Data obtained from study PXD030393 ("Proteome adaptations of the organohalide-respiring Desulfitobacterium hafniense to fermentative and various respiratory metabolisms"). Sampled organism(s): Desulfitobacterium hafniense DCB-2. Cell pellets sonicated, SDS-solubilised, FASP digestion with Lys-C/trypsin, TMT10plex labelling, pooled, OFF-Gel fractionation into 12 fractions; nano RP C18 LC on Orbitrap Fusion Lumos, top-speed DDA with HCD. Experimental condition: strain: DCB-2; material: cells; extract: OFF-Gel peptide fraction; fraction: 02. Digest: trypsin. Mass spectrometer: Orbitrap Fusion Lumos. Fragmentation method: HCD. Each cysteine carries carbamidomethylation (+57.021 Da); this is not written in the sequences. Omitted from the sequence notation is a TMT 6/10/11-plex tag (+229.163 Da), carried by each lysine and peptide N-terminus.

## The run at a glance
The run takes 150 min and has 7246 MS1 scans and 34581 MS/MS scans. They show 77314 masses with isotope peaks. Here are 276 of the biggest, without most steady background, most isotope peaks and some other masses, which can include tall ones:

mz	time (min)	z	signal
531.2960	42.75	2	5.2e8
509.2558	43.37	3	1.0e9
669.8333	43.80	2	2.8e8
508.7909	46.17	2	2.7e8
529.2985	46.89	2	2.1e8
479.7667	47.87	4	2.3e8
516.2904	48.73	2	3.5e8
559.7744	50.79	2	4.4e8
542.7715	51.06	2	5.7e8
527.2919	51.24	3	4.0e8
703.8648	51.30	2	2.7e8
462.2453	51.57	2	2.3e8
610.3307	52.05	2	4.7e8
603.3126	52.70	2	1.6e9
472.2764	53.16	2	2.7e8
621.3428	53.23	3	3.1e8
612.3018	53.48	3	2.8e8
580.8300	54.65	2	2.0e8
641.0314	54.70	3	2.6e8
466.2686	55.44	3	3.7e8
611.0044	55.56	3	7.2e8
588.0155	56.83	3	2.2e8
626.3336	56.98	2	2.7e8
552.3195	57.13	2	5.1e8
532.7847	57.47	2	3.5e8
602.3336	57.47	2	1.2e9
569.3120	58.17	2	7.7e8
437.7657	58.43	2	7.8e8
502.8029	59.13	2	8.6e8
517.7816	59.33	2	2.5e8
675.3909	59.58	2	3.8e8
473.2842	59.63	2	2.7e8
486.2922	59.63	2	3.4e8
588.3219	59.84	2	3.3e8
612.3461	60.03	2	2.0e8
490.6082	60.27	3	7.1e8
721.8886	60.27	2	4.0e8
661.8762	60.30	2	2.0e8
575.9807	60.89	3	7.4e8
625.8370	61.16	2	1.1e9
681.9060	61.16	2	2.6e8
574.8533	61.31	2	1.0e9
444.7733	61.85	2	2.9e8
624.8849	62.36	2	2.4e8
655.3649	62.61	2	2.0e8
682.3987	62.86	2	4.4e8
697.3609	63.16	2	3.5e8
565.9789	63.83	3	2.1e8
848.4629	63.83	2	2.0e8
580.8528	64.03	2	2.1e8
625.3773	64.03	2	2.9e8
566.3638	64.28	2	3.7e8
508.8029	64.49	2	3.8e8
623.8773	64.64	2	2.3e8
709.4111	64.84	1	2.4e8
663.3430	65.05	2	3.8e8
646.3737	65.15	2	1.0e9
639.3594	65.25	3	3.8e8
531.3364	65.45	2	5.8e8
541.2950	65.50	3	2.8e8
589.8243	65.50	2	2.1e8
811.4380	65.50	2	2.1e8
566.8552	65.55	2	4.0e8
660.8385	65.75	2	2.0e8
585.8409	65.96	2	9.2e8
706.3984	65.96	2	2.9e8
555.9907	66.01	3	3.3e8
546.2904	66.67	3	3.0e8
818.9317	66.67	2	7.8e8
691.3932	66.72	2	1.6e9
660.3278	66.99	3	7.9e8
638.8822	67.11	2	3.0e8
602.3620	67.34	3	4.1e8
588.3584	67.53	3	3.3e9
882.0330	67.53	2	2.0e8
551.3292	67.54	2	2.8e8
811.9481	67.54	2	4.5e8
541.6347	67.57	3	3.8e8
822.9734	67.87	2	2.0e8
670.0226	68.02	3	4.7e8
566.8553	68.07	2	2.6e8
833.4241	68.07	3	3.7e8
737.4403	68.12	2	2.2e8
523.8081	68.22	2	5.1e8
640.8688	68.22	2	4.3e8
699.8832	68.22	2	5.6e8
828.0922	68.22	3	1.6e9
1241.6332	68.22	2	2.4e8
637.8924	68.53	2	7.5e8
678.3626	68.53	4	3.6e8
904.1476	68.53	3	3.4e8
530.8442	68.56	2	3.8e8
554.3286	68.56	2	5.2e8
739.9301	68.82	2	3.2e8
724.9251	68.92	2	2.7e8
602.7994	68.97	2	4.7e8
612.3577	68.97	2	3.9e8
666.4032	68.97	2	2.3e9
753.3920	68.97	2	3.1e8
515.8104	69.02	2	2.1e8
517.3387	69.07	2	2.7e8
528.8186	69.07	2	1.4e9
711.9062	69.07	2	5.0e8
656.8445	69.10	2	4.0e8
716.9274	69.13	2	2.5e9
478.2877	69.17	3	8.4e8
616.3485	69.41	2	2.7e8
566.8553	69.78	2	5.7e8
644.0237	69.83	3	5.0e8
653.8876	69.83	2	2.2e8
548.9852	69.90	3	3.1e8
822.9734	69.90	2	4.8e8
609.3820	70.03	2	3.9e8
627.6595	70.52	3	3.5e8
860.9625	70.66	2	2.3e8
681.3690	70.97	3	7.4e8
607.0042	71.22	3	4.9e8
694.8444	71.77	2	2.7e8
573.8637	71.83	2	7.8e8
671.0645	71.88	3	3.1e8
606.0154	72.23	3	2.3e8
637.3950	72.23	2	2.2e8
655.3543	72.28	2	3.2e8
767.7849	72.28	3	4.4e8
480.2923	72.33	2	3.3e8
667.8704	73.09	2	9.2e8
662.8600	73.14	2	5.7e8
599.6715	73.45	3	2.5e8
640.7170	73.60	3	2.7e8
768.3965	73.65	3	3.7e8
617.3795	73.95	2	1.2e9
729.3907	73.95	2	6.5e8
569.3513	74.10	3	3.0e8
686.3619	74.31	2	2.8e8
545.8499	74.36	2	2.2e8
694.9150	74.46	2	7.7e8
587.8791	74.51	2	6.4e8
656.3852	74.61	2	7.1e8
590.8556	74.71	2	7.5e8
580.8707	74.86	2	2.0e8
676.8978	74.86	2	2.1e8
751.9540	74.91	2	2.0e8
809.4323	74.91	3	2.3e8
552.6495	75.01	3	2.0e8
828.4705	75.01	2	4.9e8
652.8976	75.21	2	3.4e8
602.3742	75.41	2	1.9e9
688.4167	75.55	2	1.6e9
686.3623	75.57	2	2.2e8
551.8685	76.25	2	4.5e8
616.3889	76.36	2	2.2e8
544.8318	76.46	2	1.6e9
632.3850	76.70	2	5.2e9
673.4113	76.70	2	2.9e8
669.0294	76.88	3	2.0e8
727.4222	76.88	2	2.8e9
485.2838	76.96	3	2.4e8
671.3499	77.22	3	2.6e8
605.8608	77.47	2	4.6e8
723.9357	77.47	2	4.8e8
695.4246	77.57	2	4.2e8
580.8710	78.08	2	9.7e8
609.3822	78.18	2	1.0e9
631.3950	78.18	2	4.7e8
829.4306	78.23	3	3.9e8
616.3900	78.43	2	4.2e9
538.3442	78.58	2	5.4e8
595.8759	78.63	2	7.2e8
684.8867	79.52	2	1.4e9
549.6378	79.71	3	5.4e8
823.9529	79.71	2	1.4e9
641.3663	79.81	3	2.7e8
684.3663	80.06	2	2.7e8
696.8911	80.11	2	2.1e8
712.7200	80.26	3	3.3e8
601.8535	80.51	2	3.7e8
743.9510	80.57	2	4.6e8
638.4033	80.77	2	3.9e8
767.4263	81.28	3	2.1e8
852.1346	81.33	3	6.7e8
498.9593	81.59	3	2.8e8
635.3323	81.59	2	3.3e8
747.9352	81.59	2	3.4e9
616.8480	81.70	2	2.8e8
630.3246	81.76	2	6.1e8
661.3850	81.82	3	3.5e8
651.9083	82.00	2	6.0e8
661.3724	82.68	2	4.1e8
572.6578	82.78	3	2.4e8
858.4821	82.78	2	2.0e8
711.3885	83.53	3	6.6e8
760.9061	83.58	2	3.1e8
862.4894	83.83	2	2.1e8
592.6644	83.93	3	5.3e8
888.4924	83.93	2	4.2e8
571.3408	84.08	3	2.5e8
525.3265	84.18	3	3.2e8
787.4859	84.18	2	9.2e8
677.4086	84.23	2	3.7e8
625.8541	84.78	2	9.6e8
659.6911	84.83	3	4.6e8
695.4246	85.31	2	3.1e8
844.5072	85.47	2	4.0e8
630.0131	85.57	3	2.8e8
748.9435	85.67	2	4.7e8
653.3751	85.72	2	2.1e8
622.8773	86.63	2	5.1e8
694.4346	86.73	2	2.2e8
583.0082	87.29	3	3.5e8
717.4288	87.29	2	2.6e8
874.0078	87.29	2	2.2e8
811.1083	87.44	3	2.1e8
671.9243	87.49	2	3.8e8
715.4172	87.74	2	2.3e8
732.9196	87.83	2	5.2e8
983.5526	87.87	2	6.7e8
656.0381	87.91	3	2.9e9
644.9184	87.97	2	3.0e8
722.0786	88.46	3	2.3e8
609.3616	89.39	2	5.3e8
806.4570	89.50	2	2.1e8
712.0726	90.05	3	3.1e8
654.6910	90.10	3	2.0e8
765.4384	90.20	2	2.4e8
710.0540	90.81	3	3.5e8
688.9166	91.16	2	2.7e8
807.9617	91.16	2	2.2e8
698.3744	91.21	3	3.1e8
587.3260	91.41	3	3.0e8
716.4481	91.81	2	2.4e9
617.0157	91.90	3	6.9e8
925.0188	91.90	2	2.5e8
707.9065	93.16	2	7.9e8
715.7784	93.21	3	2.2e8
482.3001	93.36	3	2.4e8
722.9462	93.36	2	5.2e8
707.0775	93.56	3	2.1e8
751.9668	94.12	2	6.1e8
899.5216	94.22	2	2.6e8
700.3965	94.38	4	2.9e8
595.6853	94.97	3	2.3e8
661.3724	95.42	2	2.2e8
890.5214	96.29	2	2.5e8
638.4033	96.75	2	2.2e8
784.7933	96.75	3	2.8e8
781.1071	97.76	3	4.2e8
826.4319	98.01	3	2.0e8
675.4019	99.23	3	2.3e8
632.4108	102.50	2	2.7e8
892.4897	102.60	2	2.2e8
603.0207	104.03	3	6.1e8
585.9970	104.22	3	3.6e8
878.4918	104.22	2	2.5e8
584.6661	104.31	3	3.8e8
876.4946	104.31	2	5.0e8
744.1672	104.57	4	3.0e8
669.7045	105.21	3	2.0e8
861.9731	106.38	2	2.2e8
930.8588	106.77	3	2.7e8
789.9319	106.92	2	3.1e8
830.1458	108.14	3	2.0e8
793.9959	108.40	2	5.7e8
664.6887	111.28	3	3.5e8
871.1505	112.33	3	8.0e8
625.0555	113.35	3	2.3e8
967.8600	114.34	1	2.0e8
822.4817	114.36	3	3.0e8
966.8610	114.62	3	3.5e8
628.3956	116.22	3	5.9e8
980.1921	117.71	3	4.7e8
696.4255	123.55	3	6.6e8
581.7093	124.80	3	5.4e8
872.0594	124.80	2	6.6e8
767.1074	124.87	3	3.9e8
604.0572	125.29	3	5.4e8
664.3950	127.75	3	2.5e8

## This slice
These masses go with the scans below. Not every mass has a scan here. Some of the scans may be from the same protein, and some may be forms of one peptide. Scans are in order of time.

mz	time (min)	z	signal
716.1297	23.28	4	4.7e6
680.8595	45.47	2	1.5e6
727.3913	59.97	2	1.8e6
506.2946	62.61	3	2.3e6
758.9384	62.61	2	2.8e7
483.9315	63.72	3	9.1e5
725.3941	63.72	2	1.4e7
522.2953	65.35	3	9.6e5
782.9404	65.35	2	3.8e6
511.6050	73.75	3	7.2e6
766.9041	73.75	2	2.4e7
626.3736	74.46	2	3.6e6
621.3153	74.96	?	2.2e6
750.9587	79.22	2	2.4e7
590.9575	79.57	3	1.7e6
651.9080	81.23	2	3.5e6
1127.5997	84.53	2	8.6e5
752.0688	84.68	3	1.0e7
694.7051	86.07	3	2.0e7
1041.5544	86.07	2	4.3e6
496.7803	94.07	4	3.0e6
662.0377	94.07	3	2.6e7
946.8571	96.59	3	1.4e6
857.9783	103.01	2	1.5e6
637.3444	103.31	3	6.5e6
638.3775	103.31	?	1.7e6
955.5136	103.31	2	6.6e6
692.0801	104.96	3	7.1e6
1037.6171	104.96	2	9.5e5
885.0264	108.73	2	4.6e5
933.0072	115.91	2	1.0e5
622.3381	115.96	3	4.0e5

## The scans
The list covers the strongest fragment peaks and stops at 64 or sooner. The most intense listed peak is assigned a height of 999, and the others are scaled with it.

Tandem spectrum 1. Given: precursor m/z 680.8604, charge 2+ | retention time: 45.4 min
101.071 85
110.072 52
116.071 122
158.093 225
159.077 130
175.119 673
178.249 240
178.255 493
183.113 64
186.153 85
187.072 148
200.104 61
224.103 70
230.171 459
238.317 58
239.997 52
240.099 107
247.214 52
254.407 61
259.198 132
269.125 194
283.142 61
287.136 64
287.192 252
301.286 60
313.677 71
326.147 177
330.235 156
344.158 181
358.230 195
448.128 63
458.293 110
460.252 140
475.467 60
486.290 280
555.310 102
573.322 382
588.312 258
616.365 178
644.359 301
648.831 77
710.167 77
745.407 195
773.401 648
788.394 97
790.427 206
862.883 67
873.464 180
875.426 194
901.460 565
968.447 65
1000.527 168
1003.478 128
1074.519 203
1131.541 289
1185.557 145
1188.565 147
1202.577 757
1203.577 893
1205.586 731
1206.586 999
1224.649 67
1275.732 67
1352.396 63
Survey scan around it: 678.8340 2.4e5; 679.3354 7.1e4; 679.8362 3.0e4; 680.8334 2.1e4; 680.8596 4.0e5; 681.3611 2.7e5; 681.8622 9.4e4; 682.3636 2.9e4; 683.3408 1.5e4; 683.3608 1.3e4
Top candidate: GAQSAEQVGER 99%
Protein: DEAD/H associated domain protein (Dhaf_1574, B8FP99)
Ions assigned: 101.07 -> immonium Q | 158.09 -> y1-NH3 | 175.12 -> y1 | 230.17 -> intact tag | 259.20 -> a1 | 287.14 -> y2-NH3 | 287.19 -> b1 | 330.24 -> a2 | 344.16 -> y3-NH3 | 358.23 -> b2 | 458.29 -> a3 | 460.25 -> y4 | 486.29 -> b3 | 555.31 -> b4-H2O | 573.32 -> b4 | 588.31 -> y5 | 616.37 -> a5 | 644.36 -> b5 | 745.41 -> a6 | 773.40 -> b6 | 788.39 -> y7 | 873.46 -> a7 | 875.43 -> y8 | 901.46 -> b7 | 1000.53 -> b8 | 1003.48 -> y9 | 1074.52 -> y10

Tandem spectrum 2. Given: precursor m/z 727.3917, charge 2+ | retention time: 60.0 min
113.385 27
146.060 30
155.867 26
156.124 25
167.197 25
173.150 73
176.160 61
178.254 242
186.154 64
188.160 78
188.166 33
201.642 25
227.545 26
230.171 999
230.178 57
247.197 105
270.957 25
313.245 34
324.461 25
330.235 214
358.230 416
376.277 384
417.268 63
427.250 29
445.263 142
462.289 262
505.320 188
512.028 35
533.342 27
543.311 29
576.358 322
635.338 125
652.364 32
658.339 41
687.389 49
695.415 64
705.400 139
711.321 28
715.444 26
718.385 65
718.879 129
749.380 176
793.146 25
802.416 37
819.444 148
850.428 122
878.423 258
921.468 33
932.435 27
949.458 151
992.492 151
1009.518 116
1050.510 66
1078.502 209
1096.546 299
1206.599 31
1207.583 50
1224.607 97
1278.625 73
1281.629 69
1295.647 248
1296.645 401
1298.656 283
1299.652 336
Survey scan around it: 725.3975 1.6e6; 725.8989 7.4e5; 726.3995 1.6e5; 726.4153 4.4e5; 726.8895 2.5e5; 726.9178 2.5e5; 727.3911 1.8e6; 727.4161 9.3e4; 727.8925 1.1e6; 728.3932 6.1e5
Top candidate: QSW(kyn)NEAEK 90%
Protein: ATP-dependent endonuclease of the OLD family-like protein (Dhaf_4449, B8FVQ2)
Ions assigned: 230.17 -> intact tag | 330.24 -> a1 | 358.23 -> b1 | 376.28 -> y1 | 417.27 -> a2 | 427.25 -> b2-H2O | 445.26 -> b2 | 505.32 -> y2 | 576.36 -> y3 | 635.34 -> b3 | 687.39 -> y4-H2O | 705.40 -> y4 | 718.39 -> precursor-H2O^2+ | 718.88 -> precursor-NH3^2+ | 749.38 -> b4 | 802.42 -> y5-NH3 | 819.44 -> y5 | 850.43 -> a5 | 878.42 -> b5 | 921.47 -> a6 | 932.44 -> b6-NH3 | 949.46 -> b6 | 992.49 -> y6-NH3 | 1009.52 -> y6 | 1050.51 -> a7 | 1078.50 -> b7 | 1096.55 -> y7

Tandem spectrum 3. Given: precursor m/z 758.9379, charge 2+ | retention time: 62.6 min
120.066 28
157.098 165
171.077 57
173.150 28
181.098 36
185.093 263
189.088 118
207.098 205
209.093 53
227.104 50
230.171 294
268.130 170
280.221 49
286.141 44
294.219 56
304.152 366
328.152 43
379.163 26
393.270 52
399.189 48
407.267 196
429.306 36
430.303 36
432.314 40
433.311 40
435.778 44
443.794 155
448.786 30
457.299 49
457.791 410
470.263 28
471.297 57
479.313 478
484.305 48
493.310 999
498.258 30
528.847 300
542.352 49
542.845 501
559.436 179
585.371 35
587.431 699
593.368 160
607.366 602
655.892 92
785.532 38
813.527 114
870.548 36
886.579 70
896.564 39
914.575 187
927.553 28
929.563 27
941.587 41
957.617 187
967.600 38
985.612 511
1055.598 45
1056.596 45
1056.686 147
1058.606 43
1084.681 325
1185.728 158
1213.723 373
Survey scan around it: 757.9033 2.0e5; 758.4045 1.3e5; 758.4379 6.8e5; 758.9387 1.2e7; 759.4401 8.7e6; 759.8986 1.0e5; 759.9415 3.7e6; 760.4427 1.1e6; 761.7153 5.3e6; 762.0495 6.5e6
Top candidate: KPETAVEPST 99%
Protein: Probable membrane transporter protein (Dhaf_0238, B8G0N7)
Ions assigned: 120.07 -> y1 | 157.10 -> int. PS-CO | 185.09 -> int. PS | 189.09 -> y2-H2O | 207.10 -> y2 | 209.09 -> int. PE-H2O | 227.10 -> int. PE | 230.17 -> intact tag | 286.14 -> y3-H2O | 304.15 -> y3 | 328.15 -> int. PET | 399.19 -> int. PETA | 484.31 -> b5-H2O^2+ | 493.31 -> b5^2+ | 498.26 -> int. PETAV | 542.85 -> b6^2+ | 559.44 -> a1 | 587.43 -> b1 | 607.37 -> b7^2+ | 655.89 -> b8^2+ | 785.53 -> a3 | 813.53 -> b3 | 886.58 -> a4 | 896.56 -> b4-H2O | 914.58 -> b4 | 957.62 -> a5 | 967.60 -> b5-H2O | 985.61 -> b5 | 1056.69 -> a6 | 1084.68 -> b6 | 1185.73 -> a7 | 1213.72 -> b7

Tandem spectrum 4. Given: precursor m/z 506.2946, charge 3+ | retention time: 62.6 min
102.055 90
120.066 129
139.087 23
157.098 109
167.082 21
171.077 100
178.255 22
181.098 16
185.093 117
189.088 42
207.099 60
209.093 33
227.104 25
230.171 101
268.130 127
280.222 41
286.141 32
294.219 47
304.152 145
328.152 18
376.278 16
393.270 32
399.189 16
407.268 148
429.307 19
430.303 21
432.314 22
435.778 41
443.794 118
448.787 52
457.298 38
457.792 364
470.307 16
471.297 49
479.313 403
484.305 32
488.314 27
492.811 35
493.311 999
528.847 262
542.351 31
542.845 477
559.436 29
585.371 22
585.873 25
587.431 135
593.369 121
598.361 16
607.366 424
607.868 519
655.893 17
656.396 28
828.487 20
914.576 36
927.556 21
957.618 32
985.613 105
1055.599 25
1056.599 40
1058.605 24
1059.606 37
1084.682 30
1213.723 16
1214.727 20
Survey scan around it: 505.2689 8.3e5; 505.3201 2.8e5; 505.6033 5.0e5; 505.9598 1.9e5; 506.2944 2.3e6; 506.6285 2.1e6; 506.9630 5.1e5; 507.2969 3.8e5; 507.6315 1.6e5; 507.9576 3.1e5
Same neutral mass as scan 3, at another charge and at about the same time. Shared peaks include that scan's b6, b6^2+, b7, b7^2+, b8^2+, y1, y2 and y3.
Top candidate: KPETAVEPST 99%
Protein: Probable membrane transporter protein (Dhaf_0238, B8G0N7)
Ions assigned: 102.06 -> y1-H2O | 120.07 -> y1 | 157.10 -> int. PS-CO | 167.08 -> int. PS-H2O | 185.09 -> int. PS | 189.09 -> y2-H2O | 207.10 -> y2 | 209.09 -> int. PE-H2O | 227.10 -> int. PE | 230.17 -> intact tag | 286.14 -> y3-H2O | 294.22 -> b1^2+ | 304.15 -> y3 | 328.15 -> int. PET | 399.19 -> int. PETA | 407.27 -> b3^2+ | 448.79 -> b4-H2O^2+ | 457.79 -> b4^2+ | 484.31 -> b5-H2O^2+ | 493.31 -> b5^2+ | 542.85 -> b6^2+ | 559.44 -> a1 | 587.43 -> b1 | 598.36 -> b7-H2O^2+ | 607.37 -> b7^2+ | 607.87 -> b7^2+ isotope | 655.89 -> b8^2+ | 914.58 -> b4 | 957.62 -> a5 | 985.61 -> b5 | 1084.68 -> b6 | 1213.72 -> b7 | 1214.73 -> b7 isotope

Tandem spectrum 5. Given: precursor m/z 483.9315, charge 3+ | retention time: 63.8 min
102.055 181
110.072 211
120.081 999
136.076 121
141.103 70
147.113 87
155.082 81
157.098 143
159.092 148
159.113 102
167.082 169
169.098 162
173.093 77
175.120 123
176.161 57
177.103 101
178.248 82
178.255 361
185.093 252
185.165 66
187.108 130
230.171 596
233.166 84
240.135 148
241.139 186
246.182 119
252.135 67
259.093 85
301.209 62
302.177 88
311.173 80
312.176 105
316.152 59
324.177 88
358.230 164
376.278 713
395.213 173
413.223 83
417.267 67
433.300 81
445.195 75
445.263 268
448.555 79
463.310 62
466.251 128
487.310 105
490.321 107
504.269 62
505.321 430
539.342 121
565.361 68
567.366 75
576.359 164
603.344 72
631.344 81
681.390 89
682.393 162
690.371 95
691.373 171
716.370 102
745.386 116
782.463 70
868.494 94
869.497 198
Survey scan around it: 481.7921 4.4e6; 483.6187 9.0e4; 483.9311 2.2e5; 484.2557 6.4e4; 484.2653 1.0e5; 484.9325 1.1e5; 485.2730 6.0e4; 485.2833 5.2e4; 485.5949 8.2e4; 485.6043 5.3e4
Relative to scan 2, this peptide measures about 4.00 Da lighter. Recurring here: that scan's b1, b2, y1, y2 and y3. Shifted by that mass: scan 2's b3 to 631.34, b4 to 745.39.
Top candidate: QSWNEAEK 99%
Protein: ATP-dependent endonuclease of the OLD family-like protein (Dhaf_4449, B8FVQ2)
Ions assigned: 102.06 -> immonium E | 159.09 -> immonium W | 230.17 -> intact tag | 358.23 -> b1 | 376.28 -> y1 | 417.27 -> a2 | 445.26 -> b2 | 487.31 -> y2-H2O | 505.32 -> y2 | 576.36 -> y3 | 603.34 -> a3 | 631.34 -> b3 | 745.39 -> b4

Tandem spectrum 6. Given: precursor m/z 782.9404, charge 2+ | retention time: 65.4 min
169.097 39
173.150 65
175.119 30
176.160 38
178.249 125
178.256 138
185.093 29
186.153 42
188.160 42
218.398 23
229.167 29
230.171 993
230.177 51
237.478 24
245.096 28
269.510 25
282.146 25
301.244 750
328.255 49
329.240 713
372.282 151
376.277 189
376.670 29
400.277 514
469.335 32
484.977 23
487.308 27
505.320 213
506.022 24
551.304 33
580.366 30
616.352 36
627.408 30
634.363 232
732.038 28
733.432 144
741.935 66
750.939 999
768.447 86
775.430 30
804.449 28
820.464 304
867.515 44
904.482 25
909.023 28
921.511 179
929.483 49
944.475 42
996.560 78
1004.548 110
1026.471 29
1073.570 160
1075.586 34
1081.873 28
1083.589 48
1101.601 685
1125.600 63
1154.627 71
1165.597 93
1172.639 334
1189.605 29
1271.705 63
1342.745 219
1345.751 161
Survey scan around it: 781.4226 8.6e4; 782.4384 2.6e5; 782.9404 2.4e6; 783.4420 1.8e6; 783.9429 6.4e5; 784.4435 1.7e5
Top candidate: VAPM(ox)TSVEEK 90%; or VAP(ox)MTSVEEK 10%
Protein: D-amino-acid transaminase (Dhaf_4429, B8FVN2)
Ions assigned under the best match: 230.17 -> intact tag | 301.24 -> a1 | 329.24 -> b1 | 372.28 -> a2 | 376.28 -> y1 | 400.28 -> b2 | 469.34 -> a3 | 487.31 -> y2-H2O | 505.32 -> y2 | 580.37 -> b4-CH4SO | 616.35 -> y3-H2O | 634.36 -> y3 | 733.43 -> y4 | 750.94 -> precursor-CH4SO^2+ | 768.45 -> b6-CH4SO | 820.46 -> y5 | 867.52 -> b7-CH4SO | 904.48 -> y6-NH3 | 921.51 -> y6 | 996.56 -> b8-CH4SO | 1004.55 -> y7-CH4SO | 1101.60 -> y8-CH4SO | 1125.60 -> b9-CH4SO | 1165.60 -> y8 | 1172.64 -> y9-CH4SO | 1189.61 -> b9

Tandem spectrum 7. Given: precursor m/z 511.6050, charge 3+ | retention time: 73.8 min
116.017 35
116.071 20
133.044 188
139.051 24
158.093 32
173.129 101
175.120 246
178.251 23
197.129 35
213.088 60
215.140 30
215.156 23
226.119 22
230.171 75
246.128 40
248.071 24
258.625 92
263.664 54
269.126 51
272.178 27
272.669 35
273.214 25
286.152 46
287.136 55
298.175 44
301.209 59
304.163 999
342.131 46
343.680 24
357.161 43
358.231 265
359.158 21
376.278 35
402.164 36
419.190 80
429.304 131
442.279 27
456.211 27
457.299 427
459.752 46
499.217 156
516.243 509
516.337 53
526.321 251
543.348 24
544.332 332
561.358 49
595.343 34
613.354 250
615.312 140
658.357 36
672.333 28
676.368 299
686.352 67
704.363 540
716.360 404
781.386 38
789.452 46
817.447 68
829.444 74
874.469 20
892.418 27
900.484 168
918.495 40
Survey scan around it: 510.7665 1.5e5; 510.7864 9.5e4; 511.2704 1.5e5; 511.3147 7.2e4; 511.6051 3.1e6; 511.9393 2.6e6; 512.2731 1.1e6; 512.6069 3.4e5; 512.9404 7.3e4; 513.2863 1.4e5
Top candidate: AGVSCITVPDER 99%
Protein: D-amino-acid transaminase (Dhaf_4429, B8FVN2)
Ions assigned: 133.04 -> immonium C(cam) | 158.09 -> y1-NH3 | 175.12 -> y1 | 197.13 -> int. VP | 213.09 -> int. PD | 215.14 -> int. IT | 230.17 -> intact tag | 248.07 -> int. SC | 258.63 -> y4^2+ | 273.21 -> a1 | 286.15 -> y2-H2O | 287.14 -> y2-NH3 | 298.18 -> int. TVP | 301.21 -> b1 | 304.16 -> y2 | 342.13 -> int. PDE | 358.23 -> b2 | 402.16 -> y3-NH3 | 419.19 -> y3 | 429.30 -> a3 | 457.30 -> b3 | 499.22 -> y4-NH3 | 516.24 -> y4 | 516.34 -> a4 | 526.32 -> b4-H2O | 544.33 -> b4 | 615.31 -> y5 | 676.37 -> a5 | 686.35 -> b5-H2O | 704.36 -> b5 | 716.36 -> y6 | 789.45 -> a6 | 817.45 -> b6 | 829.44 -> y7 | 900.48 -> b7-H2O | 918.50 -> b7

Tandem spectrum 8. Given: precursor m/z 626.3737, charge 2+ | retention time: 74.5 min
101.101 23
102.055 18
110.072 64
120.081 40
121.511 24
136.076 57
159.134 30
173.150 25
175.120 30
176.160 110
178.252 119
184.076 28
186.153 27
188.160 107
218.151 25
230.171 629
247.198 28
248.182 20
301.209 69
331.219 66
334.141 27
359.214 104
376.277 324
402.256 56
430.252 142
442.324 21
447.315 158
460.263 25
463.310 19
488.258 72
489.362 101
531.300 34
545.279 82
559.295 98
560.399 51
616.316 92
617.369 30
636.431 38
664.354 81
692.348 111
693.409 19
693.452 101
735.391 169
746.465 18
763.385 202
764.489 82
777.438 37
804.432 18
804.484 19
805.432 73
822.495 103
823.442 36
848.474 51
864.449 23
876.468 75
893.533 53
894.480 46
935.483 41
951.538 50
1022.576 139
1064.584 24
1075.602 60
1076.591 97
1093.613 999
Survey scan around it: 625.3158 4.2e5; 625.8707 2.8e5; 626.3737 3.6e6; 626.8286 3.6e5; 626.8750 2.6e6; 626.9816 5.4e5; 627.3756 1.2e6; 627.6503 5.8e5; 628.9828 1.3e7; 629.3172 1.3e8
Top candidate: EAEFVAK 60%; or none of these 40%
Protein: Uncharacterized protein (DSY3805, Q24QU8), if the peptide is right
Ions assigned: 102.06 -> immonium E | 120.08 -> immonium F | 230.17 -> intact tag | 331.22 -> a1 | 359.21 -> b1 | 376.28 -> y1 | 402.26 -> a2 | 430.25 -> b2 | 447.32 -> y2 | 531.30 -> a3 | 559.30 -> b3 | 617.37 -> precursor-H2O^2+ | 693.45 -> y4 | 777.44 -> a5 | 804.48 -> y5-H2O | 805.43 -> b5 | 822.50 -> y5 | 848.47 -> a6 | 876.47 -> b6 | 893.53 -> y6

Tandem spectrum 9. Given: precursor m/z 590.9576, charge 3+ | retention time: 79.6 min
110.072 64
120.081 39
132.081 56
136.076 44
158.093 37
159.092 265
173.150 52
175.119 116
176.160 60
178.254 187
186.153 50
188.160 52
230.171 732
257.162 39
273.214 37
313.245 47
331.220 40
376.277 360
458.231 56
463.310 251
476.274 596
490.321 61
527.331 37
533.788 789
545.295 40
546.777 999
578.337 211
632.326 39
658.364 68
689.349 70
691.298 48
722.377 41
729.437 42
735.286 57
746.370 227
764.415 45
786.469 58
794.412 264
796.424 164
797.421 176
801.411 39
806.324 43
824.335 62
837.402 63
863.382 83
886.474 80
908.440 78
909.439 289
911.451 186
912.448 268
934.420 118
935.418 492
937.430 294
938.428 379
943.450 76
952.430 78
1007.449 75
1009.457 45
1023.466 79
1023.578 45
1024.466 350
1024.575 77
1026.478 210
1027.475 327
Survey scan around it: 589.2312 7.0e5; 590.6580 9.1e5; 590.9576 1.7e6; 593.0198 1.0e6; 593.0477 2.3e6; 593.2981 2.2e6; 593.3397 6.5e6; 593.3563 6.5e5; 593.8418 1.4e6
Top candidate: WESGGM(ox)GGWDSK 99%
Protein: ATP-dependent endonuclease of the OLD family-like protein (Dhaf_4449, B8FVQ2)
Ions assigned: 159.09 -> immonium W | 230.17 -> intact tag | 376.28 -> y1 | 463.31 -> y2 | 545.30 -> b2 | 578.34 -> y3 | 632.33 -> b3 | 689.35 -> b4 | 746.37 -> b5 | 764.42 -> y4 | 943.45 -> b8-CH4SO | 1007.45 -> b8

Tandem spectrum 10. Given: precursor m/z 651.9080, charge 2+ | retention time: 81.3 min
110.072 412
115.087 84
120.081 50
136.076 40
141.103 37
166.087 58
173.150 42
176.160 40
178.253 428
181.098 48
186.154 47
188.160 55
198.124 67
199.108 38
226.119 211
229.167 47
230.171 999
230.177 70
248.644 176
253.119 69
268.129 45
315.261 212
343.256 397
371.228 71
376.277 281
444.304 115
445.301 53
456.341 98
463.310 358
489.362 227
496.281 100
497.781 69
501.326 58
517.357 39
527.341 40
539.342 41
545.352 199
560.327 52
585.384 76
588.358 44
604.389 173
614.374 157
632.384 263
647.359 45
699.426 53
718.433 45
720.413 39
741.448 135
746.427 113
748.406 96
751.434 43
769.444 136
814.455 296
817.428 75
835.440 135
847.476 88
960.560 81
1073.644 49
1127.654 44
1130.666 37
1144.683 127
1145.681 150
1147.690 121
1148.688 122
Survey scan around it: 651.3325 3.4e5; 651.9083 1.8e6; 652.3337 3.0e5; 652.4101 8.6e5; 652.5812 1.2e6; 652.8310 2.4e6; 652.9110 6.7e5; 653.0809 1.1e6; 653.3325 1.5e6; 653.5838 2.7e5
Top candidate: LIENDIK 99%
Protein: Diguanylate cyclase/phosphodiesterase with PAS/PAC sensor(S) (Dhaf_2313, B8FTB0)
Ions assigned: 230.17 -> intact tag | 315.26 -> a1 | 343.26 -> b1 | 376.28 -> y1 | 456.34 -> b2 | 489.36 -> y2 | 585.38 -> b3 | 604.39 -> y3 | 699.43 -> b4 | 718.43 -> y4 | 814.46 -> b5 | 847.48 -> y5 | 960.56 -> y6

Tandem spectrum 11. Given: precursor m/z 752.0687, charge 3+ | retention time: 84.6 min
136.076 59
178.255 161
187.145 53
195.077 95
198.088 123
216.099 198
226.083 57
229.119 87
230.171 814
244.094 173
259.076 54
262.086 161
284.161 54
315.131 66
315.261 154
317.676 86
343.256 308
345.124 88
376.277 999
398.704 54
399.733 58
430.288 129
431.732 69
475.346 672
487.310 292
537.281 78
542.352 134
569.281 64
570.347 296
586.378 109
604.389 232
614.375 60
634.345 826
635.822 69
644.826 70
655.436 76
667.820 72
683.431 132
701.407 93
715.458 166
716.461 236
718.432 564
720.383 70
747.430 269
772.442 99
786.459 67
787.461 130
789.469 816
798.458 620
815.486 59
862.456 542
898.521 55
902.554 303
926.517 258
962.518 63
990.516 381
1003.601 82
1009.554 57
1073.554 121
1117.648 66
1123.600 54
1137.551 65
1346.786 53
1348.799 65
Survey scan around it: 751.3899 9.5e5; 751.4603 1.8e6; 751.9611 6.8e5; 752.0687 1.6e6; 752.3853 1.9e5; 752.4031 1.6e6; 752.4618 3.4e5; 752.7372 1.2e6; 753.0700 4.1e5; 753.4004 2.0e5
Top candidate: LSGM(ox)IDQM(ox)NTLANEVK 99%
Protein: ATP-dependent endonuclease of the OLD family-like protein (Dhaf_4449, B8FVQ2)
Ions assigned: 198.09 -> int. NT-H2O | 216.10 -> int. NT | 229.12 -> int. ID | 230.17 -> intact tag | 244.09 -> int. DQ | 262.09 -> int. M(ox)N | 315.13 -> int. ANE | 315.26 -> a1 | 343.26 -> b1 | 376.28 -> y1 | 430.29 -> b2 | 475.35 -> y2 | 487.31 -> b3 | 570.35 -> b4-CH4SO | 586.38 -> y3-H2O | 604.39 -> y3 | 634.35 -> b4 | 683.43 -> b5-CH4SO | 701.41 -> y4-NH3 | 718.43 -> y4 | 747.43 -> b5 | 772.44 -> y5-NH3 | 789.47 -> y5 | 798.46 -> b6-CH4SO | 862.46 -> b6 | 902.55 -> y6 | 926.52 -> b7-CH4SO | 962.52 -> a7 | 990.52 -> b7 | 1003.60 -> y7 | 1073.55 -> b8-CH4SO | 1117.65 -> y8 | 1137.55 -> b8

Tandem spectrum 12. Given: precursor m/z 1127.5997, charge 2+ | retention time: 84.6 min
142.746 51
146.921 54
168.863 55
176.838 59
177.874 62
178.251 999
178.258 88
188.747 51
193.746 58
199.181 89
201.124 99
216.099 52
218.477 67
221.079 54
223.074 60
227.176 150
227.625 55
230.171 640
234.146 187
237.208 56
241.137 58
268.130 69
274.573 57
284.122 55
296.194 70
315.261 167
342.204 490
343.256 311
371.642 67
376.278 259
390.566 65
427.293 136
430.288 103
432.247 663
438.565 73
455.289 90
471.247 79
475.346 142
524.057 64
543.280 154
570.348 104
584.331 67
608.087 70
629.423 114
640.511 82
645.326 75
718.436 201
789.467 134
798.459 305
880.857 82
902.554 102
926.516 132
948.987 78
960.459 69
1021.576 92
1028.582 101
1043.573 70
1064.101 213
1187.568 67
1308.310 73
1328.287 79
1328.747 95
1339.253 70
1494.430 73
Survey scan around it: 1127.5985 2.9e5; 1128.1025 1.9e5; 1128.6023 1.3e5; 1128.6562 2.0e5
The same neutral mass as scan 11, in a different charge state and at about the same time. Recurring here: that scan's b1, b2, y1, y2, y4, y5 and y6.
Top candidate: LSGM(ox)IDQM(ox)NTLANEVK 90%
Protein: ATP-dependent endonuclease of the OLD family-like protein (Dhaf_4449, B8FVQ2)
Ions assigned: 230.17 -> intact tag | 315.26 -> a1 | 343.26 -> b1 | 376.28 -> y1 | 430.29 -> b2 | 475.35 -> y2 | 570.35 -> b4-CH4SO | 718.44 -> y4 | 789.47 -> y5 | 798.46 -> b6-CH4SO | 902.55 -> y6 | 926.52 -> b7-CH4SO | 1328.75 -> y10-CH4SO

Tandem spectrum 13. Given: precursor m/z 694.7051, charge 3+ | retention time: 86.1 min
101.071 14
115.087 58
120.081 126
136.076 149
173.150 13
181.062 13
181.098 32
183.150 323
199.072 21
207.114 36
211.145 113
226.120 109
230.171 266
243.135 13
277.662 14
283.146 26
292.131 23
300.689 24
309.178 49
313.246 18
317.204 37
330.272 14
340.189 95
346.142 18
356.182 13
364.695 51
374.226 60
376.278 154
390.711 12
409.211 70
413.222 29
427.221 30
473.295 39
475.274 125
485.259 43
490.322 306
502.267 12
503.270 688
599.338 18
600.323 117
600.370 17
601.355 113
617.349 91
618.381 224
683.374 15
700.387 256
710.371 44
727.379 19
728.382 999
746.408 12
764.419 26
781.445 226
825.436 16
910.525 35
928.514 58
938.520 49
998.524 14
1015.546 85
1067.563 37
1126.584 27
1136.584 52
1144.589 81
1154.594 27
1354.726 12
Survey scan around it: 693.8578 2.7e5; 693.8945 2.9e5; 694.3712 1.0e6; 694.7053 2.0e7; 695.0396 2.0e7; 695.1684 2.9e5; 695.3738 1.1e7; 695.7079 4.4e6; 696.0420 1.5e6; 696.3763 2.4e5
Top candidate: SGEPQPIESFYQNK 99%
Protein: ATP-dependent endonuclease of the OLD family-like protein (Dhaf_4449, B8FVQ2)
Ions assigned: 101.07 -> immonium Q | 120.08 -> immonium F | 136.08 -> immonium Y | 183.15 -> int. PI-CO | 211.15 -> int. PI | 226.12 -> int. PQ | 230.17 -> intact tag | 243.14 -> int. IE | 292.13 -> int. YQ | 317.20 -> b1 | 340.19 -> int. PIE | 374.23 -> b2 | 376.28 -> y1 | 427.22 -> int. PIES | 473.30 -> y2-NH3 | 475.27 -> a3 | 485.26 -> b3-H2O | 490.32 -> y2 | 503.27 -> b3 | 600.32 -> b4 | 600.37 -> y3-H2O | 601.36 -> y3-NH3 | 618.38 -> y3 | 700.39 -> a5 | 710.37 -> b5-H2O | 728.38 -> b5 | 764.42 -> y4-NH3 | 781.45 -> y4 | 825.44 -> b6 | 910.53 -> a7 | 928.51 -> y5 | 938.52 -> b7 | 998.52 -> y6-NH3 | 1015.55 -> y6 | 1067.56 -> b8 | 1126.58 -> y7-H2O | 1136.58 -> b9-H2O | 1144.59 -> y7 | 1154.59 -> b9 | 1354.73 -> y9

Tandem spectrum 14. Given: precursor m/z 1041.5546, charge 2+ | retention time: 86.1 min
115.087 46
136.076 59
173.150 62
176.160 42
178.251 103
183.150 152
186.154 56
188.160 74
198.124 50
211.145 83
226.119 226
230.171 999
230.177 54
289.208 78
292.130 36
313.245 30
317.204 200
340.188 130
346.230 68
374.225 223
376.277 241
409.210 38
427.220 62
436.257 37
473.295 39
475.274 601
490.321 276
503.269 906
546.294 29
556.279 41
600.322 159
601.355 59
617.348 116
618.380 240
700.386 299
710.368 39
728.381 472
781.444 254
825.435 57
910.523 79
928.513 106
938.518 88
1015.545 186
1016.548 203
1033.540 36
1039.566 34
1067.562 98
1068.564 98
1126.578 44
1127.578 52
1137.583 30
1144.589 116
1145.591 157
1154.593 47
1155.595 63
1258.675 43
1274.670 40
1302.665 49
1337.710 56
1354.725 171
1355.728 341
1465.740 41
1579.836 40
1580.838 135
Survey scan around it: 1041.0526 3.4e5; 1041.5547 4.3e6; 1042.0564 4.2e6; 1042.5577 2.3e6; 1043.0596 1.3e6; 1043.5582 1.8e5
The same neutral mass as scan 13, in a different charge state and at about the same time. Shared peaks include that scan's y1, y2, y3, y4, y5, y6, y7 and y9.
Top candidate: SGEPQPIESFYQNK 99%
Protein: ATP-dependent endonuclease of the OLD family-like protein (Dhaf_4449, B8FVQ2)
Ions assigned: 136.08 -> immonium Y | 183.15 -> int. PI-CO | 198.12 -> int. PQ-CO | 211.15 -> int. PI | 226.12 -> int. PQ | 230.17 -> intact tag | 289.21 -> a1 | 292.13 -> int. YQ | 317.20 -> b1 | 340.19 -> int. PIE | 346.23 -> a2 | 374.23 -> b2 | 376.28 -> y1 | 427.22 -> int. PIES | 436.26 -> int. PQPI | 473.30 -> y2-NH3 | 475.27 -> a3 | 490.32 -> y2 | 503.27 -> b3 | 600.32 -> b4 | 601.36 -> y3-NH3 | 618.38 -> y3 | 700.39 -> a5 | 710.37 -> b5-H2O | 728.38 -> b5 | 781.44 -> y4 | 825.44 -> b6 | 910.52 -> a7 | 928.51 -> y5 | 938.52 -> b7 | 1015.55 -> y6 | 1016.55 -> y6 isotope | 1039.57 -> a8 | 1067.56 -> b8 | 1068.56 -> b8 isotope | 1126.58 -> y7-H2O | 1127.58 -> y7-H2O isotope | 1144.59 -> y7 | 1145.59 -> y7 isotope | 1154.59 -> b9 | 1155.60 -> b9 isotope | 1337.71 -> y9-NH3 | 1354.73 -> y9 | 1579.84 -> y11

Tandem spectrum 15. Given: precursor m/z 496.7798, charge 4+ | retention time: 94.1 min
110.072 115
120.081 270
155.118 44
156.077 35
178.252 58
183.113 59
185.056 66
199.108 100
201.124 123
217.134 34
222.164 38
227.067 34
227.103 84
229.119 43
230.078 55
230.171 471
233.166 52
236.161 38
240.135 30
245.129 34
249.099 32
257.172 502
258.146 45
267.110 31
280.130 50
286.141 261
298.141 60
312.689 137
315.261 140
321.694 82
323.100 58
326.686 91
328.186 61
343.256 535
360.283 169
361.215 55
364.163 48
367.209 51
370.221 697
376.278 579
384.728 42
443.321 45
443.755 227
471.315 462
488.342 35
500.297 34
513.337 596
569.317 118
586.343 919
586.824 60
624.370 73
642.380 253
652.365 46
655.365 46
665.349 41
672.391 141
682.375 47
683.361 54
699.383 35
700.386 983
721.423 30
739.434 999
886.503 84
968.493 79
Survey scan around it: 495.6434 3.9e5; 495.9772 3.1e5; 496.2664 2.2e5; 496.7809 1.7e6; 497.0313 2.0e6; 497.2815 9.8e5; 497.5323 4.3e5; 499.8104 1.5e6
Top candidate: LQDNIGDIFPEHK 99%
Protein: ATP-dependent endonuclease of the OLD family-like protein (Dhaf_4449, B8FVQ2)
Ions assigned: 110.07 -> immonium H | 120.08 -> immonium F | 199.11 -> int. PE-CO | 201.12 -> int. DI-CO | 217.13 -> int. FP-CO | 227.10 -> int. PE | 229.12 -> int. DI | 230.08 -> int. DN | 230.17 -> intact tag | 245.13 -> int. FP | 249.10 -> int. EH-H2O | 257.17 -> y2^2+ | 267.11 -> int. EH | 286.14 -> int. IGD | 312.69 -> y3-H2O^2+ | 315.26 -> a1 | 321.69 -> y3^2+ | 343.26 -> b1 | 361.22 -> y4-H2O^2+ | 364.16 -> int. PEH | 370.22 -> y4^2+ | 376.28 -> y1 | 443.32 -> a2 | 443.76 -> y5^2+ | 471.32 -> b2 | 500.30 -> y6^2+ | 513.34 -> y2 | 569.32 -> b3-NH3 | 586.34 -> b3 | 624.37 -> y3-H2O | 642.38 -> y3 | 672.39 -> a4 | 682.38 -> b4-H2O | 683.36 -> b4-NH3 | 700.39 -> b4 | 721.42 -> y4-H2O | 739.43 -> y4 | 886.50 -> y5 | 968.49 -> b7-NH3

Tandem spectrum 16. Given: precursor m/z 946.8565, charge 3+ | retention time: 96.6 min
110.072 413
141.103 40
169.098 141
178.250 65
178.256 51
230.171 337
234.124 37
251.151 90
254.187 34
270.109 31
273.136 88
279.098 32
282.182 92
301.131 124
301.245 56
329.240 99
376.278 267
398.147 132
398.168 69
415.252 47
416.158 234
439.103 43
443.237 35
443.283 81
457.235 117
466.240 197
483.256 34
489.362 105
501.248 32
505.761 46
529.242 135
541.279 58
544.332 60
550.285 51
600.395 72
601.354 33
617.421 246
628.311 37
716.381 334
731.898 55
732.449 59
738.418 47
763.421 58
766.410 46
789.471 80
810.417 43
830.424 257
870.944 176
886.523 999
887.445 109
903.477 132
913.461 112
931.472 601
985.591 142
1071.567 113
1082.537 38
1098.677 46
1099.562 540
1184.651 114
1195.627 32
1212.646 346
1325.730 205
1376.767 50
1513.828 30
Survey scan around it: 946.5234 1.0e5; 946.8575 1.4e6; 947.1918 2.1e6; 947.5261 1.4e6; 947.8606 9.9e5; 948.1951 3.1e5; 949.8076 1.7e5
Top candidate: VNTGDNTPAIIHYDIVPGDQLK 99%
Protein: Hydro-lyase, Fe-S type, tartrate/fumarate subfamily, alpha subunit (Dhaf_4397, B8FVK0)
Ions assigned: 110.07 -> immonium H | 141.10 -> int. PA-CO | 169.10 -> int. PA | 230.17 -> intact tag | 251.15 -> int. IH | 270.11 -> int. PGD | 273.14 -> int. HY-CO | 279.10 -> int. YD | 282.18 -> int. PAI | 301.13 -> int. HY | 301.25 -> a1 | 329.24 -> b1 | 376.28 -> y1 | 398.17 -> int. PGDQ | 416.16 -> int. HYD | 443.28 -> b2 | 489.36 -> y2 | 529.24 -> int. IHYD | 544.33 -> b3 | 600.40 -> y3-NH3 | 601.35 -> b4 | 617.42 -> y3 | 716.38 -> b5 | 731.90 -> b12^2+ | 732.45 -> y4 | 789.47 -> y5 | 830.42 -> b6 | 870.94 -> b14^2+ | 886.52 -> y6 | 903.48 -> a7 | 913.46 -> b7-H2O | 931.47 -> b7 | 985.59 -> y7 | 1071.57 -> a9 | 1082.54 -> b9-NH3 | 1098.68 -> y8 | 1099.56 -> b9 | 1184.65 -> a10 | 1195.63 -> b10-NH3 | 1212.65 -> b10 | 1325.73 -> b11 | 1376.77 -> y10 | 1513.83 -> y11

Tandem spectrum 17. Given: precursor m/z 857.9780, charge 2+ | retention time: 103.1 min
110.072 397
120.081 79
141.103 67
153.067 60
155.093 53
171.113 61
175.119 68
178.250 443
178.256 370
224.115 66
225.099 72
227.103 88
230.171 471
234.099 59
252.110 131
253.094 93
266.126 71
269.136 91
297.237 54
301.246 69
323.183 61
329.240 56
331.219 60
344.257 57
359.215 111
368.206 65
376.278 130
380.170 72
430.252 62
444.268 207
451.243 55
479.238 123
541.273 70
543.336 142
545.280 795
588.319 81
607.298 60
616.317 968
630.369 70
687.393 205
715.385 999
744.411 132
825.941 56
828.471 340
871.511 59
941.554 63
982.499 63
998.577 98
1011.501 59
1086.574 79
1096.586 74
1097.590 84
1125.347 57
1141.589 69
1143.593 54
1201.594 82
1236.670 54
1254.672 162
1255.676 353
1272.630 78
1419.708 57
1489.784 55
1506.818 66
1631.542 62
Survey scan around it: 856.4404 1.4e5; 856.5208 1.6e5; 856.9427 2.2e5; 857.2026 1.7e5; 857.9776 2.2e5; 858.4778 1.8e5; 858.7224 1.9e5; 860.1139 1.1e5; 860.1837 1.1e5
Top candidate: none found

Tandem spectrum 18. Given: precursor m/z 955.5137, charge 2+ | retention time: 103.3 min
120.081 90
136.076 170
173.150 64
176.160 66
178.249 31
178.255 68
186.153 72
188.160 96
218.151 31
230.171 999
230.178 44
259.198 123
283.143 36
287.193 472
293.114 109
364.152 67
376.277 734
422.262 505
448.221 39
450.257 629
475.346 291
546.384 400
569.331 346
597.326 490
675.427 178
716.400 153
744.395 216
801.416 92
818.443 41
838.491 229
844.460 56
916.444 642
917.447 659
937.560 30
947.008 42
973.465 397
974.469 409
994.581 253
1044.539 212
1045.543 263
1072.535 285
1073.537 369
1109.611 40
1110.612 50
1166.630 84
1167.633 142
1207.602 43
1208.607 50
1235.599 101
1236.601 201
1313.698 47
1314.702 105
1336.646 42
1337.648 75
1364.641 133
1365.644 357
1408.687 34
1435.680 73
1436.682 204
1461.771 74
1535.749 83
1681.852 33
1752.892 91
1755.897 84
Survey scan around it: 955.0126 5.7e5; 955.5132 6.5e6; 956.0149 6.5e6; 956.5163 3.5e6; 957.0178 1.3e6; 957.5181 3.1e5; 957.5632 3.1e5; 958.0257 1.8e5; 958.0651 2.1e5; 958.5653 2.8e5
Top candidate: GYFFGDGVYEAVK 99%
Protein: D-amino-acid transaminase (Dhaf_4429, B8FVN2)
Ions assigned: 120.08 -> immonium F | 136.08 -> immonium Y | 230.17 -> intact tag | 259.20 -> a1 | 287.19 -> b1 | 293.11 -> int. YE | 364.15 -> int. YEA | 376.28 -> y1 | 422.26 -> a2 | 450.26 -> b2 | 475.35 -> y2 | 546.38 -> y3 | 569.33 -> a3 | 597.33 -> b3 | 675.43 -> y4 | 716.40 -> a4 | 744.40 -> b4 | 801.42 -> b5 | 838.49 -> y5 | 916.44 -> b6 | 917.45 -> b6 isotope | 937.56 -> y6 | 947.01 -> precursor-NH3^2+ | 973.47 -> b7 | 974.47 -> b7 isotope | 994.58 -> y7 | 1044.54 -> a8 | 1045.54 -> a8 isotope | 1072.54 -> b8 | 1073.54 -> b8 isotope | 1109.61 -> y8 | 1110.61 -> y8 isotope | 1166.63 -> y9 | 1207.60 -> a9 | 1208.61 -> a9 isotope | 1235.60 -> b9 | 1313.70 -> y10 | 1336.65 -> a10 | 1364.64 -> b10 | 1435.68 -> b11

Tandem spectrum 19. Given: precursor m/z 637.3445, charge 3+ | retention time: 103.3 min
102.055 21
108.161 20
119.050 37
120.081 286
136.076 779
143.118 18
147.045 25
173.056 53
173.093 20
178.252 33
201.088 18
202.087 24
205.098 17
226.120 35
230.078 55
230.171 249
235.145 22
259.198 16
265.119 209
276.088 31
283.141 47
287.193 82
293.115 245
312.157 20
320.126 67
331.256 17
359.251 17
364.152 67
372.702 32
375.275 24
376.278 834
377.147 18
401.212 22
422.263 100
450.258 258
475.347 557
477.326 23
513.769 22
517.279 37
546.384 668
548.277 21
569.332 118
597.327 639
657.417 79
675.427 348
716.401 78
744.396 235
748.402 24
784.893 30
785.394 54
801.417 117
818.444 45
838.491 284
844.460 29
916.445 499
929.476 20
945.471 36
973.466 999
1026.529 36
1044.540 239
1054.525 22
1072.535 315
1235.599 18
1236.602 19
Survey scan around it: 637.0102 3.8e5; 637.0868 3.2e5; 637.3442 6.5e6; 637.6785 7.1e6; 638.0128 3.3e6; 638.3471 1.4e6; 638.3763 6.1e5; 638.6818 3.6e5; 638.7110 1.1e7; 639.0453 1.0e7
The same neutral mass as scan 18, in a different charge state and at about the same time. The peaks in common include scan 18's b7, b8, b9, y1, y2, y3, y4 and y5.
Top candidate: GYFFGDGVYEAVK 99%
Protein: D-amino-acid transaminase (Dhaf_4429, B8FVN2)
Ions assigned: 102.06 -> immonium E | 120.08 -> immonium F | 136.08 -> immonium Y | 173.06 -> int. GD | 173.09 -> int. EA-CO | 201.09 -> int. EA | 205.10 -> int. FG | 230.08 -> int. GDG | 230.17 -> intact tag | 259.20 -> a1 | 265.12 -> int. YE-CO | 287.19 -> b1 | 293.12 -> int. YE | 320.13 -> int. FGD | 359.25 -> y1-NH3 | 364.15 -> int. YEA | 376.28 -> y1 | 377.15 -> int. FGDG | 422.26 -> a2 | 450.26 -> b2 | 475.35 -> y2 | 546.38 -> y3 | 569.33 -> a3 | 597.33 -> b3 | 657.42 -> y4-H2O | 675.43 -> y4 | 716.40 -> a4 | 744.40 -> b4 | 801.42 -> b5 | 838.49 -> y5 | 916.45 -> b6 | 945.47 -> a7 | 973.47 -> b7 | 1044.54 -> a8 | 1054.53 -> b8-H2O | 1072.54 -> b8 | 1235.60 -> b9 | 1236.60 -> b9 isotope

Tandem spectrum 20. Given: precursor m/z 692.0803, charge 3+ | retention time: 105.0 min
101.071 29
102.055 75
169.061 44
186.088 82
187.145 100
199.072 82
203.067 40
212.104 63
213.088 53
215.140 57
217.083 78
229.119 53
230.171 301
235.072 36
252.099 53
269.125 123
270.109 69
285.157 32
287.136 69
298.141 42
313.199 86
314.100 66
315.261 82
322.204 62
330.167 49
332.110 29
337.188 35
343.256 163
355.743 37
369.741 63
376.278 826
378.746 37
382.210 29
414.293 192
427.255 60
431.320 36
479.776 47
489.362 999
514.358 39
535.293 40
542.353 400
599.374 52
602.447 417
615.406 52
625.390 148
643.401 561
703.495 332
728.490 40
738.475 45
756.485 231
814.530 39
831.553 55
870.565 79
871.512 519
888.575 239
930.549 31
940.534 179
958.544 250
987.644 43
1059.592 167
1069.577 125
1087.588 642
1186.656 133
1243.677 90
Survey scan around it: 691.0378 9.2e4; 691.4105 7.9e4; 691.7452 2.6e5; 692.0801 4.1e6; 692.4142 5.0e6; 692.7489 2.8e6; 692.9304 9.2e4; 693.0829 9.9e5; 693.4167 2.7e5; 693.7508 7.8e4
Top candidate: IAQTLDSEVGQTLIK 99%
Protein: HEPN domain protein (Dhaf_3857, B8FS85)
Ions assigned: 101.07 -> immonium Q | 102.06 -> immonium E | 186.09 -> int. GQ | 187.15 -> int. TL-CO | 199.07 -> int. SE-H2O | 203.07 -> int. DS | 215.14 -> int. TL | 217.08 -> int. SE | 229.12 -> int. LD | 230.17 -> intact tag | 269.13 -> int. GQT-H2O | 285.16 -> int. VGQ | 287.14 -> int. GQT | 314.10 -> int. DSE-H2O | 315.26 -> a1 | 330.17 -> int. TLD | 332.11 -> int. DSE | 343.26 -> b1 | 376.28 -> y1 | 414.29 -> b2 | 489.36 -> y2 | 514.36 -> a3 | 542.35 -> b3 | 602.45 -> y3 | 615.41 -> a4 | 625.39 -> b4-H2O | 643.40 -> b4 | 703.50 -> y4 | 728.49 -> a5 | 738.48 -> b5-H2O | 756.49 -> b5 | 814.53 -> y5-NH3 | 831.55 -> y5 | 870.57 -> y6-H2O | 871.51 -> b6 | 888.58 -> y6 | 930.55 -> a7 | 940.53 -> b7-H2O | 958.54 -> b7 | 987.64 -> y7 | 1059.59 -> a8 | 1069.58 -> b8-H2O | 1087.59 -> b8 | 1186.66 -> b9 | 1243.68 -> b10

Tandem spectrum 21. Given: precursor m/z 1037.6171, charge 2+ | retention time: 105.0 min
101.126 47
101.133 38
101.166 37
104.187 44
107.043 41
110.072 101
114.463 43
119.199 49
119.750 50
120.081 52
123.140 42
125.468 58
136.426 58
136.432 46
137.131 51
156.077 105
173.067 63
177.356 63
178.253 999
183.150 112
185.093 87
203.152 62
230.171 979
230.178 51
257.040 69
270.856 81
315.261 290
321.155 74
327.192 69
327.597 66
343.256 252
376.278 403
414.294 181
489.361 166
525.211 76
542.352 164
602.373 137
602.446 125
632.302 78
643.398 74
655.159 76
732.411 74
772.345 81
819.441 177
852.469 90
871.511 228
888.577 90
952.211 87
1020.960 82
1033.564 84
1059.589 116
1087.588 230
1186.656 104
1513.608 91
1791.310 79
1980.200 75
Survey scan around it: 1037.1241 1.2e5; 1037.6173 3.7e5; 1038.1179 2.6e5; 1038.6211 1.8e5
Same neutral mass as scan 20, in a different charge state and at about the same time. Shared peaks include scan 20's b4, b6, b8, b9, y1, y2, y3 and y6.
Top candidate: IAQTLDSEVGQTLIK 99%
Protein: HEPN domain protein (Dhaf_3857, B8FS85)
Ions assigned: 230.17 -> intact tag | 315.26 -> a1 | 343.26 -> b1 | 376.28 -> y1 | 414.29 -> b2 | 489.36 -> y2 | 542.35 -> b3 | 602.45 -> y3 | 643.40 -> b4 | 871.51 -> b6 | 888.58 -> y6 | 1059.59 -> a8 | 1087.59 -> b8 | 1186.66 -> b9

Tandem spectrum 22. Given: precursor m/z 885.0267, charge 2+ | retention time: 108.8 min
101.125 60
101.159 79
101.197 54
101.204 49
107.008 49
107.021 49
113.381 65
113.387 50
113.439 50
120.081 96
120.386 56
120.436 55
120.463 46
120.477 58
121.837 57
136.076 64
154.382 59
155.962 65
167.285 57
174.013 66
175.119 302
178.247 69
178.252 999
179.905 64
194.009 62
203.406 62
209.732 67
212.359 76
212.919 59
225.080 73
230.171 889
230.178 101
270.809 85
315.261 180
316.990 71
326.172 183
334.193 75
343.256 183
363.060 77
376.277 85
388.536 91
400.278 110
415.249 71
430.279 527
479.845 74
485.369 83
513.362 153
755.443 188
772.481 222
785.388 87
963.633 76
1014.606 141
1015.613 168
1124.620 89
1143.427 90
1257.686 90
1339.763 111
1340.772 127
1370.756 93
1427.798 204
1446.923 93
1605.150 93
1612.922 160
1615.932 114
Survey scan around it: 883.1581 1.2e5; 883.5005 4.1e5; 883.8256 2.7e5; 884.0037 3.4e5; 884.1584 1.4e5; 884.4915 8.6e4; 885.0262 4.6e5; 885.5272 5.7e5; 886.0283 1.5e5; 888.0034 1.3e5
Top candidate: IGLSATIEPLDIAAR 85%; or none of these 15%
Protein: DEAD/H associated domain protein (Dhaf_1574, B8FP99)
Ions assigned: 175.12 -> y1 | 230.17 -> intact tag | 315.26 -> a1 | 326.17 -> int. PLD | 343.26 -> b1 | 400.28 -> b2 | 430.28 -> y4 | 485.37 -> a3 | 513.36 -> b3 | 755.44 -> y7 | 772.48 -> b6 | 1014.61 -> b8 | 1015.61 -> b8 isotope | 1339.76 -> b11 | 1340.77 -> b11 isotope

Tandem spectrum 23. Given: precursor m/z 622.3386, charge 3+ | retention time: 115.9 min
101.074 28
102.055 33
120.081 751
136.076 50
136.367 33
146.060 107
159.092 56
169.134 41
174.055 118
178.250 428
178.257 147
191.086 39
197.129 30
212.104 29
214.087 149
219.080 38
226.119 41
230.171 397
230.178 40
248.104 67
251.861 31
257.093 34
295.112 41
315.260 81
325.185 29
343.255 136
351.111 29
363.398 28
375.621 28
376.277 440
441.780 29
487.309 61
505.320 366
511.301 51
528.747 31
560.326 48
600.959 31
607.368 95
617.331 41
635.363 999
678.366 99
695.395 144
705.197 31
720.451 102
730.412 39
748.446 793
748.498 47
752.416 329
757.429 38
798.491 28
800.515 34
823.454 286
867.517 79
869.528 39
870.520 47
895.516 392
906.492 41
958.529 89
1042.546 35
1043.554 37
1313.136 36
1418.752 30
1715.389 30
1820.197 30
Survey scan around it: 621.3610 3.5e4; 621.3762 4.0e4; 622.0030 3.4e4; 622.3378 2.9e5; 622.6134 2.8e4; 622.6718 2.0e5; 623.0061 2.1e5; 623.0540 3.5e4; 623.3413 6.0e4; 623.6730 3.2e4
Top candidate: LYEIFM(ox)AGW(kyn)EK 90%
Protein: D-amino-acid transaminase (Dhaf_4429, B8FVN2)
Ions assigned: 102.06 -> immonium E | 120.08 -> immonium F | 136.08 -> immonium Y | 159.09 -> immonium W | 191.09 -> int. M(ox)A-CO | 219.08 -> int. M(ox)A | 230.17 -> intact tag | 248.10 -> int. GW(kyn) | 295.11 -> int. FM(ox) | 315.26 -> a1 | 343.26 -> b1 | 376.28 -> y1 | 487.31 -> y2-H2O | 505.32 -> y2 | 607.37 -> a3 | 635.36 -> b3 | 678.37 -> y3-NH3 | 695.40 -> y3 | 720.45 -> a4 | 748.45 -> b4 | 752.42 -> y4 | 823.45 -> y5 | 867.52 -> a5 | 895.52 -> b5 | 906.49 -> y6-CH4SO | 1042.55 -> b6 | 1043.55 -> b6 isotope

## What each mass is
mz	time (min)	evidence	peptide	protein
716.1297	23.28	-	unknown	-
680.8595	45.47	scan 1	GAQSAEQVGER	DEAD/H associated domain protein (B8FP99)
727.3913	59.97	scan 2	QSW(kyn)NEAEK	ATP-dependent endonuclease of the OLD family-like protein (B8FVQ2)
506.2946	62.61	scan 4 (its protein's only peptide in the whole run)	KPETAVEPST	Probable membrane transporter protein (B8G0N7) (rests on one peptide)
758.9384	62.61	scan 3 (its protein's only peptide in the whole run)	KPETAVEPST	Probable membrane transporter protein (B8G0N7) (rests on one peptide)
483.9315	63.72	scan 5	QSWNEAEK	ATP-dependent endonuclease of the OLD family-like protein (B8FVQ2)
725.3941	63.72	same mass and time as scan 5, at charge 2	QSWNEAEK	ATP-dependent endonuclease of the OLD family-like protein (B8FVQ2)
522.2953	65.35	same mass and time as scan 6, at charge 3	VAPM(ox)TSVEEK (site uncertain)	D-amino-acid transaminase (B8FVN2)
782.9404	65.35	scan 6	VAPM(ox)TSVEEK (site uncertain)	D-amino-acid transaminase (B8FVN2)
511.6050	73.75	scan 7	AGVSCITVPDER	D-amino-acid transaminase (B8FVN2)
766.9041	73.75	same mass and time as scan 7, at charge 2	AGVSCITVPDER	D-amino-acid transaminase (B8FVN2)
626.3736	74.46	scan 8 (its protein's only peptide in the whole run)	EAEFVAK (uncertain)	Uncharacterized protein (Q24QU8), if the peptide is right (rests on one peptide)
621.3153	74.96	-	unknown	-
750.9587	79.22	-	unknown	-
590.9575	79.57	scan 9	WESGGM(ox)GGWDSK	ATP-dependent endonuclease of the OLD family-like protein (B8FVQ2)
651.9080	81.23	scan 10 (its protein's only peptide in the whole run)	LIENDIK	Diguanylate cyclase/phosphodiesterase with PAS/PAC sensor(S) (B8FTB0) (rests on one peptide)
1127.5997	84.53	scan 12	LSGM(ox)IDQM(ox)NTLANEVK	ATP-dependent endonuclease of the OLD family-like protein (B8FVQ2)
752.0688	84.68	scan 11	LSGM(ox)IDQM(ox)NTLANEVK	ATP-dependent endonuclease of the OLD family-like protein (B8FVQ2)
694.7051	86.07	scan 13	SGEPQPIESFYQNK	ATP-dependent endonuclease of the OLD family-like protein (B8FVQ2)
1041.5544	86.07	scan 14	SGEPQPIESFYQNK	ATP-dependent endonuclease of the OLD family-like protein (B8FVQ2)
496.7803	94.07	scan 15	LQDNIGDIFPEHK	ATP-dependent endonuclease of the OLD family-like protein (B8FVQ2)
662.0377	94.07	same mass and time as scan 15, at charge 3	LQDNIGDIFPEHK	ATP-dependent endonuclease of the OLD family-like protein (B8FVQ2)
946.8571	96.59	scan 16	VNTGDNTPAIIHYDIVPGDQLK	Hydro-lyase, Fe-S type, tartrate/fumarate subfamily, alpha subunit (B8FVK0)
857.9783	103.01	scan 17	unknown	-
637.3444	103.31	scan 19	GYFFGDGVYEAVK	D-amino-acid transaminase (B8FVN2)
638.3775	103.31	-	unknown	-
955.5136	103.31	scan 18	GYFFGDGVYEAVK	D-amino-acid transaminase (B8FVN2)
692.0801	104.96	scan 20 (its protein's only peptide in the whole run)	IAQTLDSEVGQTLIK	HEPN domain protein (B8FS85) (rests on one peptide)
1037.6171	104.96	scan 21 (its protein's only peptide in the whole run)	IAQTLDSEVGQTLIK	HEPN domain protein (B8FS85) (rests on one peptide)
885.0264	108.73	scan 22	IGLSATIEPLDIAAR	DEAD/H associated domain protein (B8FP99)
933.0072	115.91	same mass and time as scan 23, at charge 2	LYEIFM(ox)AGW(kyn)EK	D-amino-acid transaminase (B8FVN2)
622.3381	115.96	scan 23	LYEIFM(ox)AGW(kyn)EK	D-amino-acid transaminase (B8FVN2)

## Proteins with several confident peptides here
- Scans 1 and 22: 2 peptides of DEAD/H associated domain protein (Dhaf_1574, B8FP99). These scans cover residues 203-217 and 939-949 of its 1379 residues.
- Scans 2, 5, 9, 11, 12, 13, 14 and 15: 5 peptides of ATP-dependent endonuclease of the OLD family-like protein (Dhaf_4449, B8FVQ2). These scans cover residues 50-63, 116-123, 125-136, 179-194 and 208-220 of its 564 residues.
- Scans 6, 7, 18, 19 and 23: 4 peptides of D-amino-acid transaminase (Dhaf_4429, B8FVN2). These scans cover residues 28-40, 119-128, 132-143 and 278-288 of its 295 residues.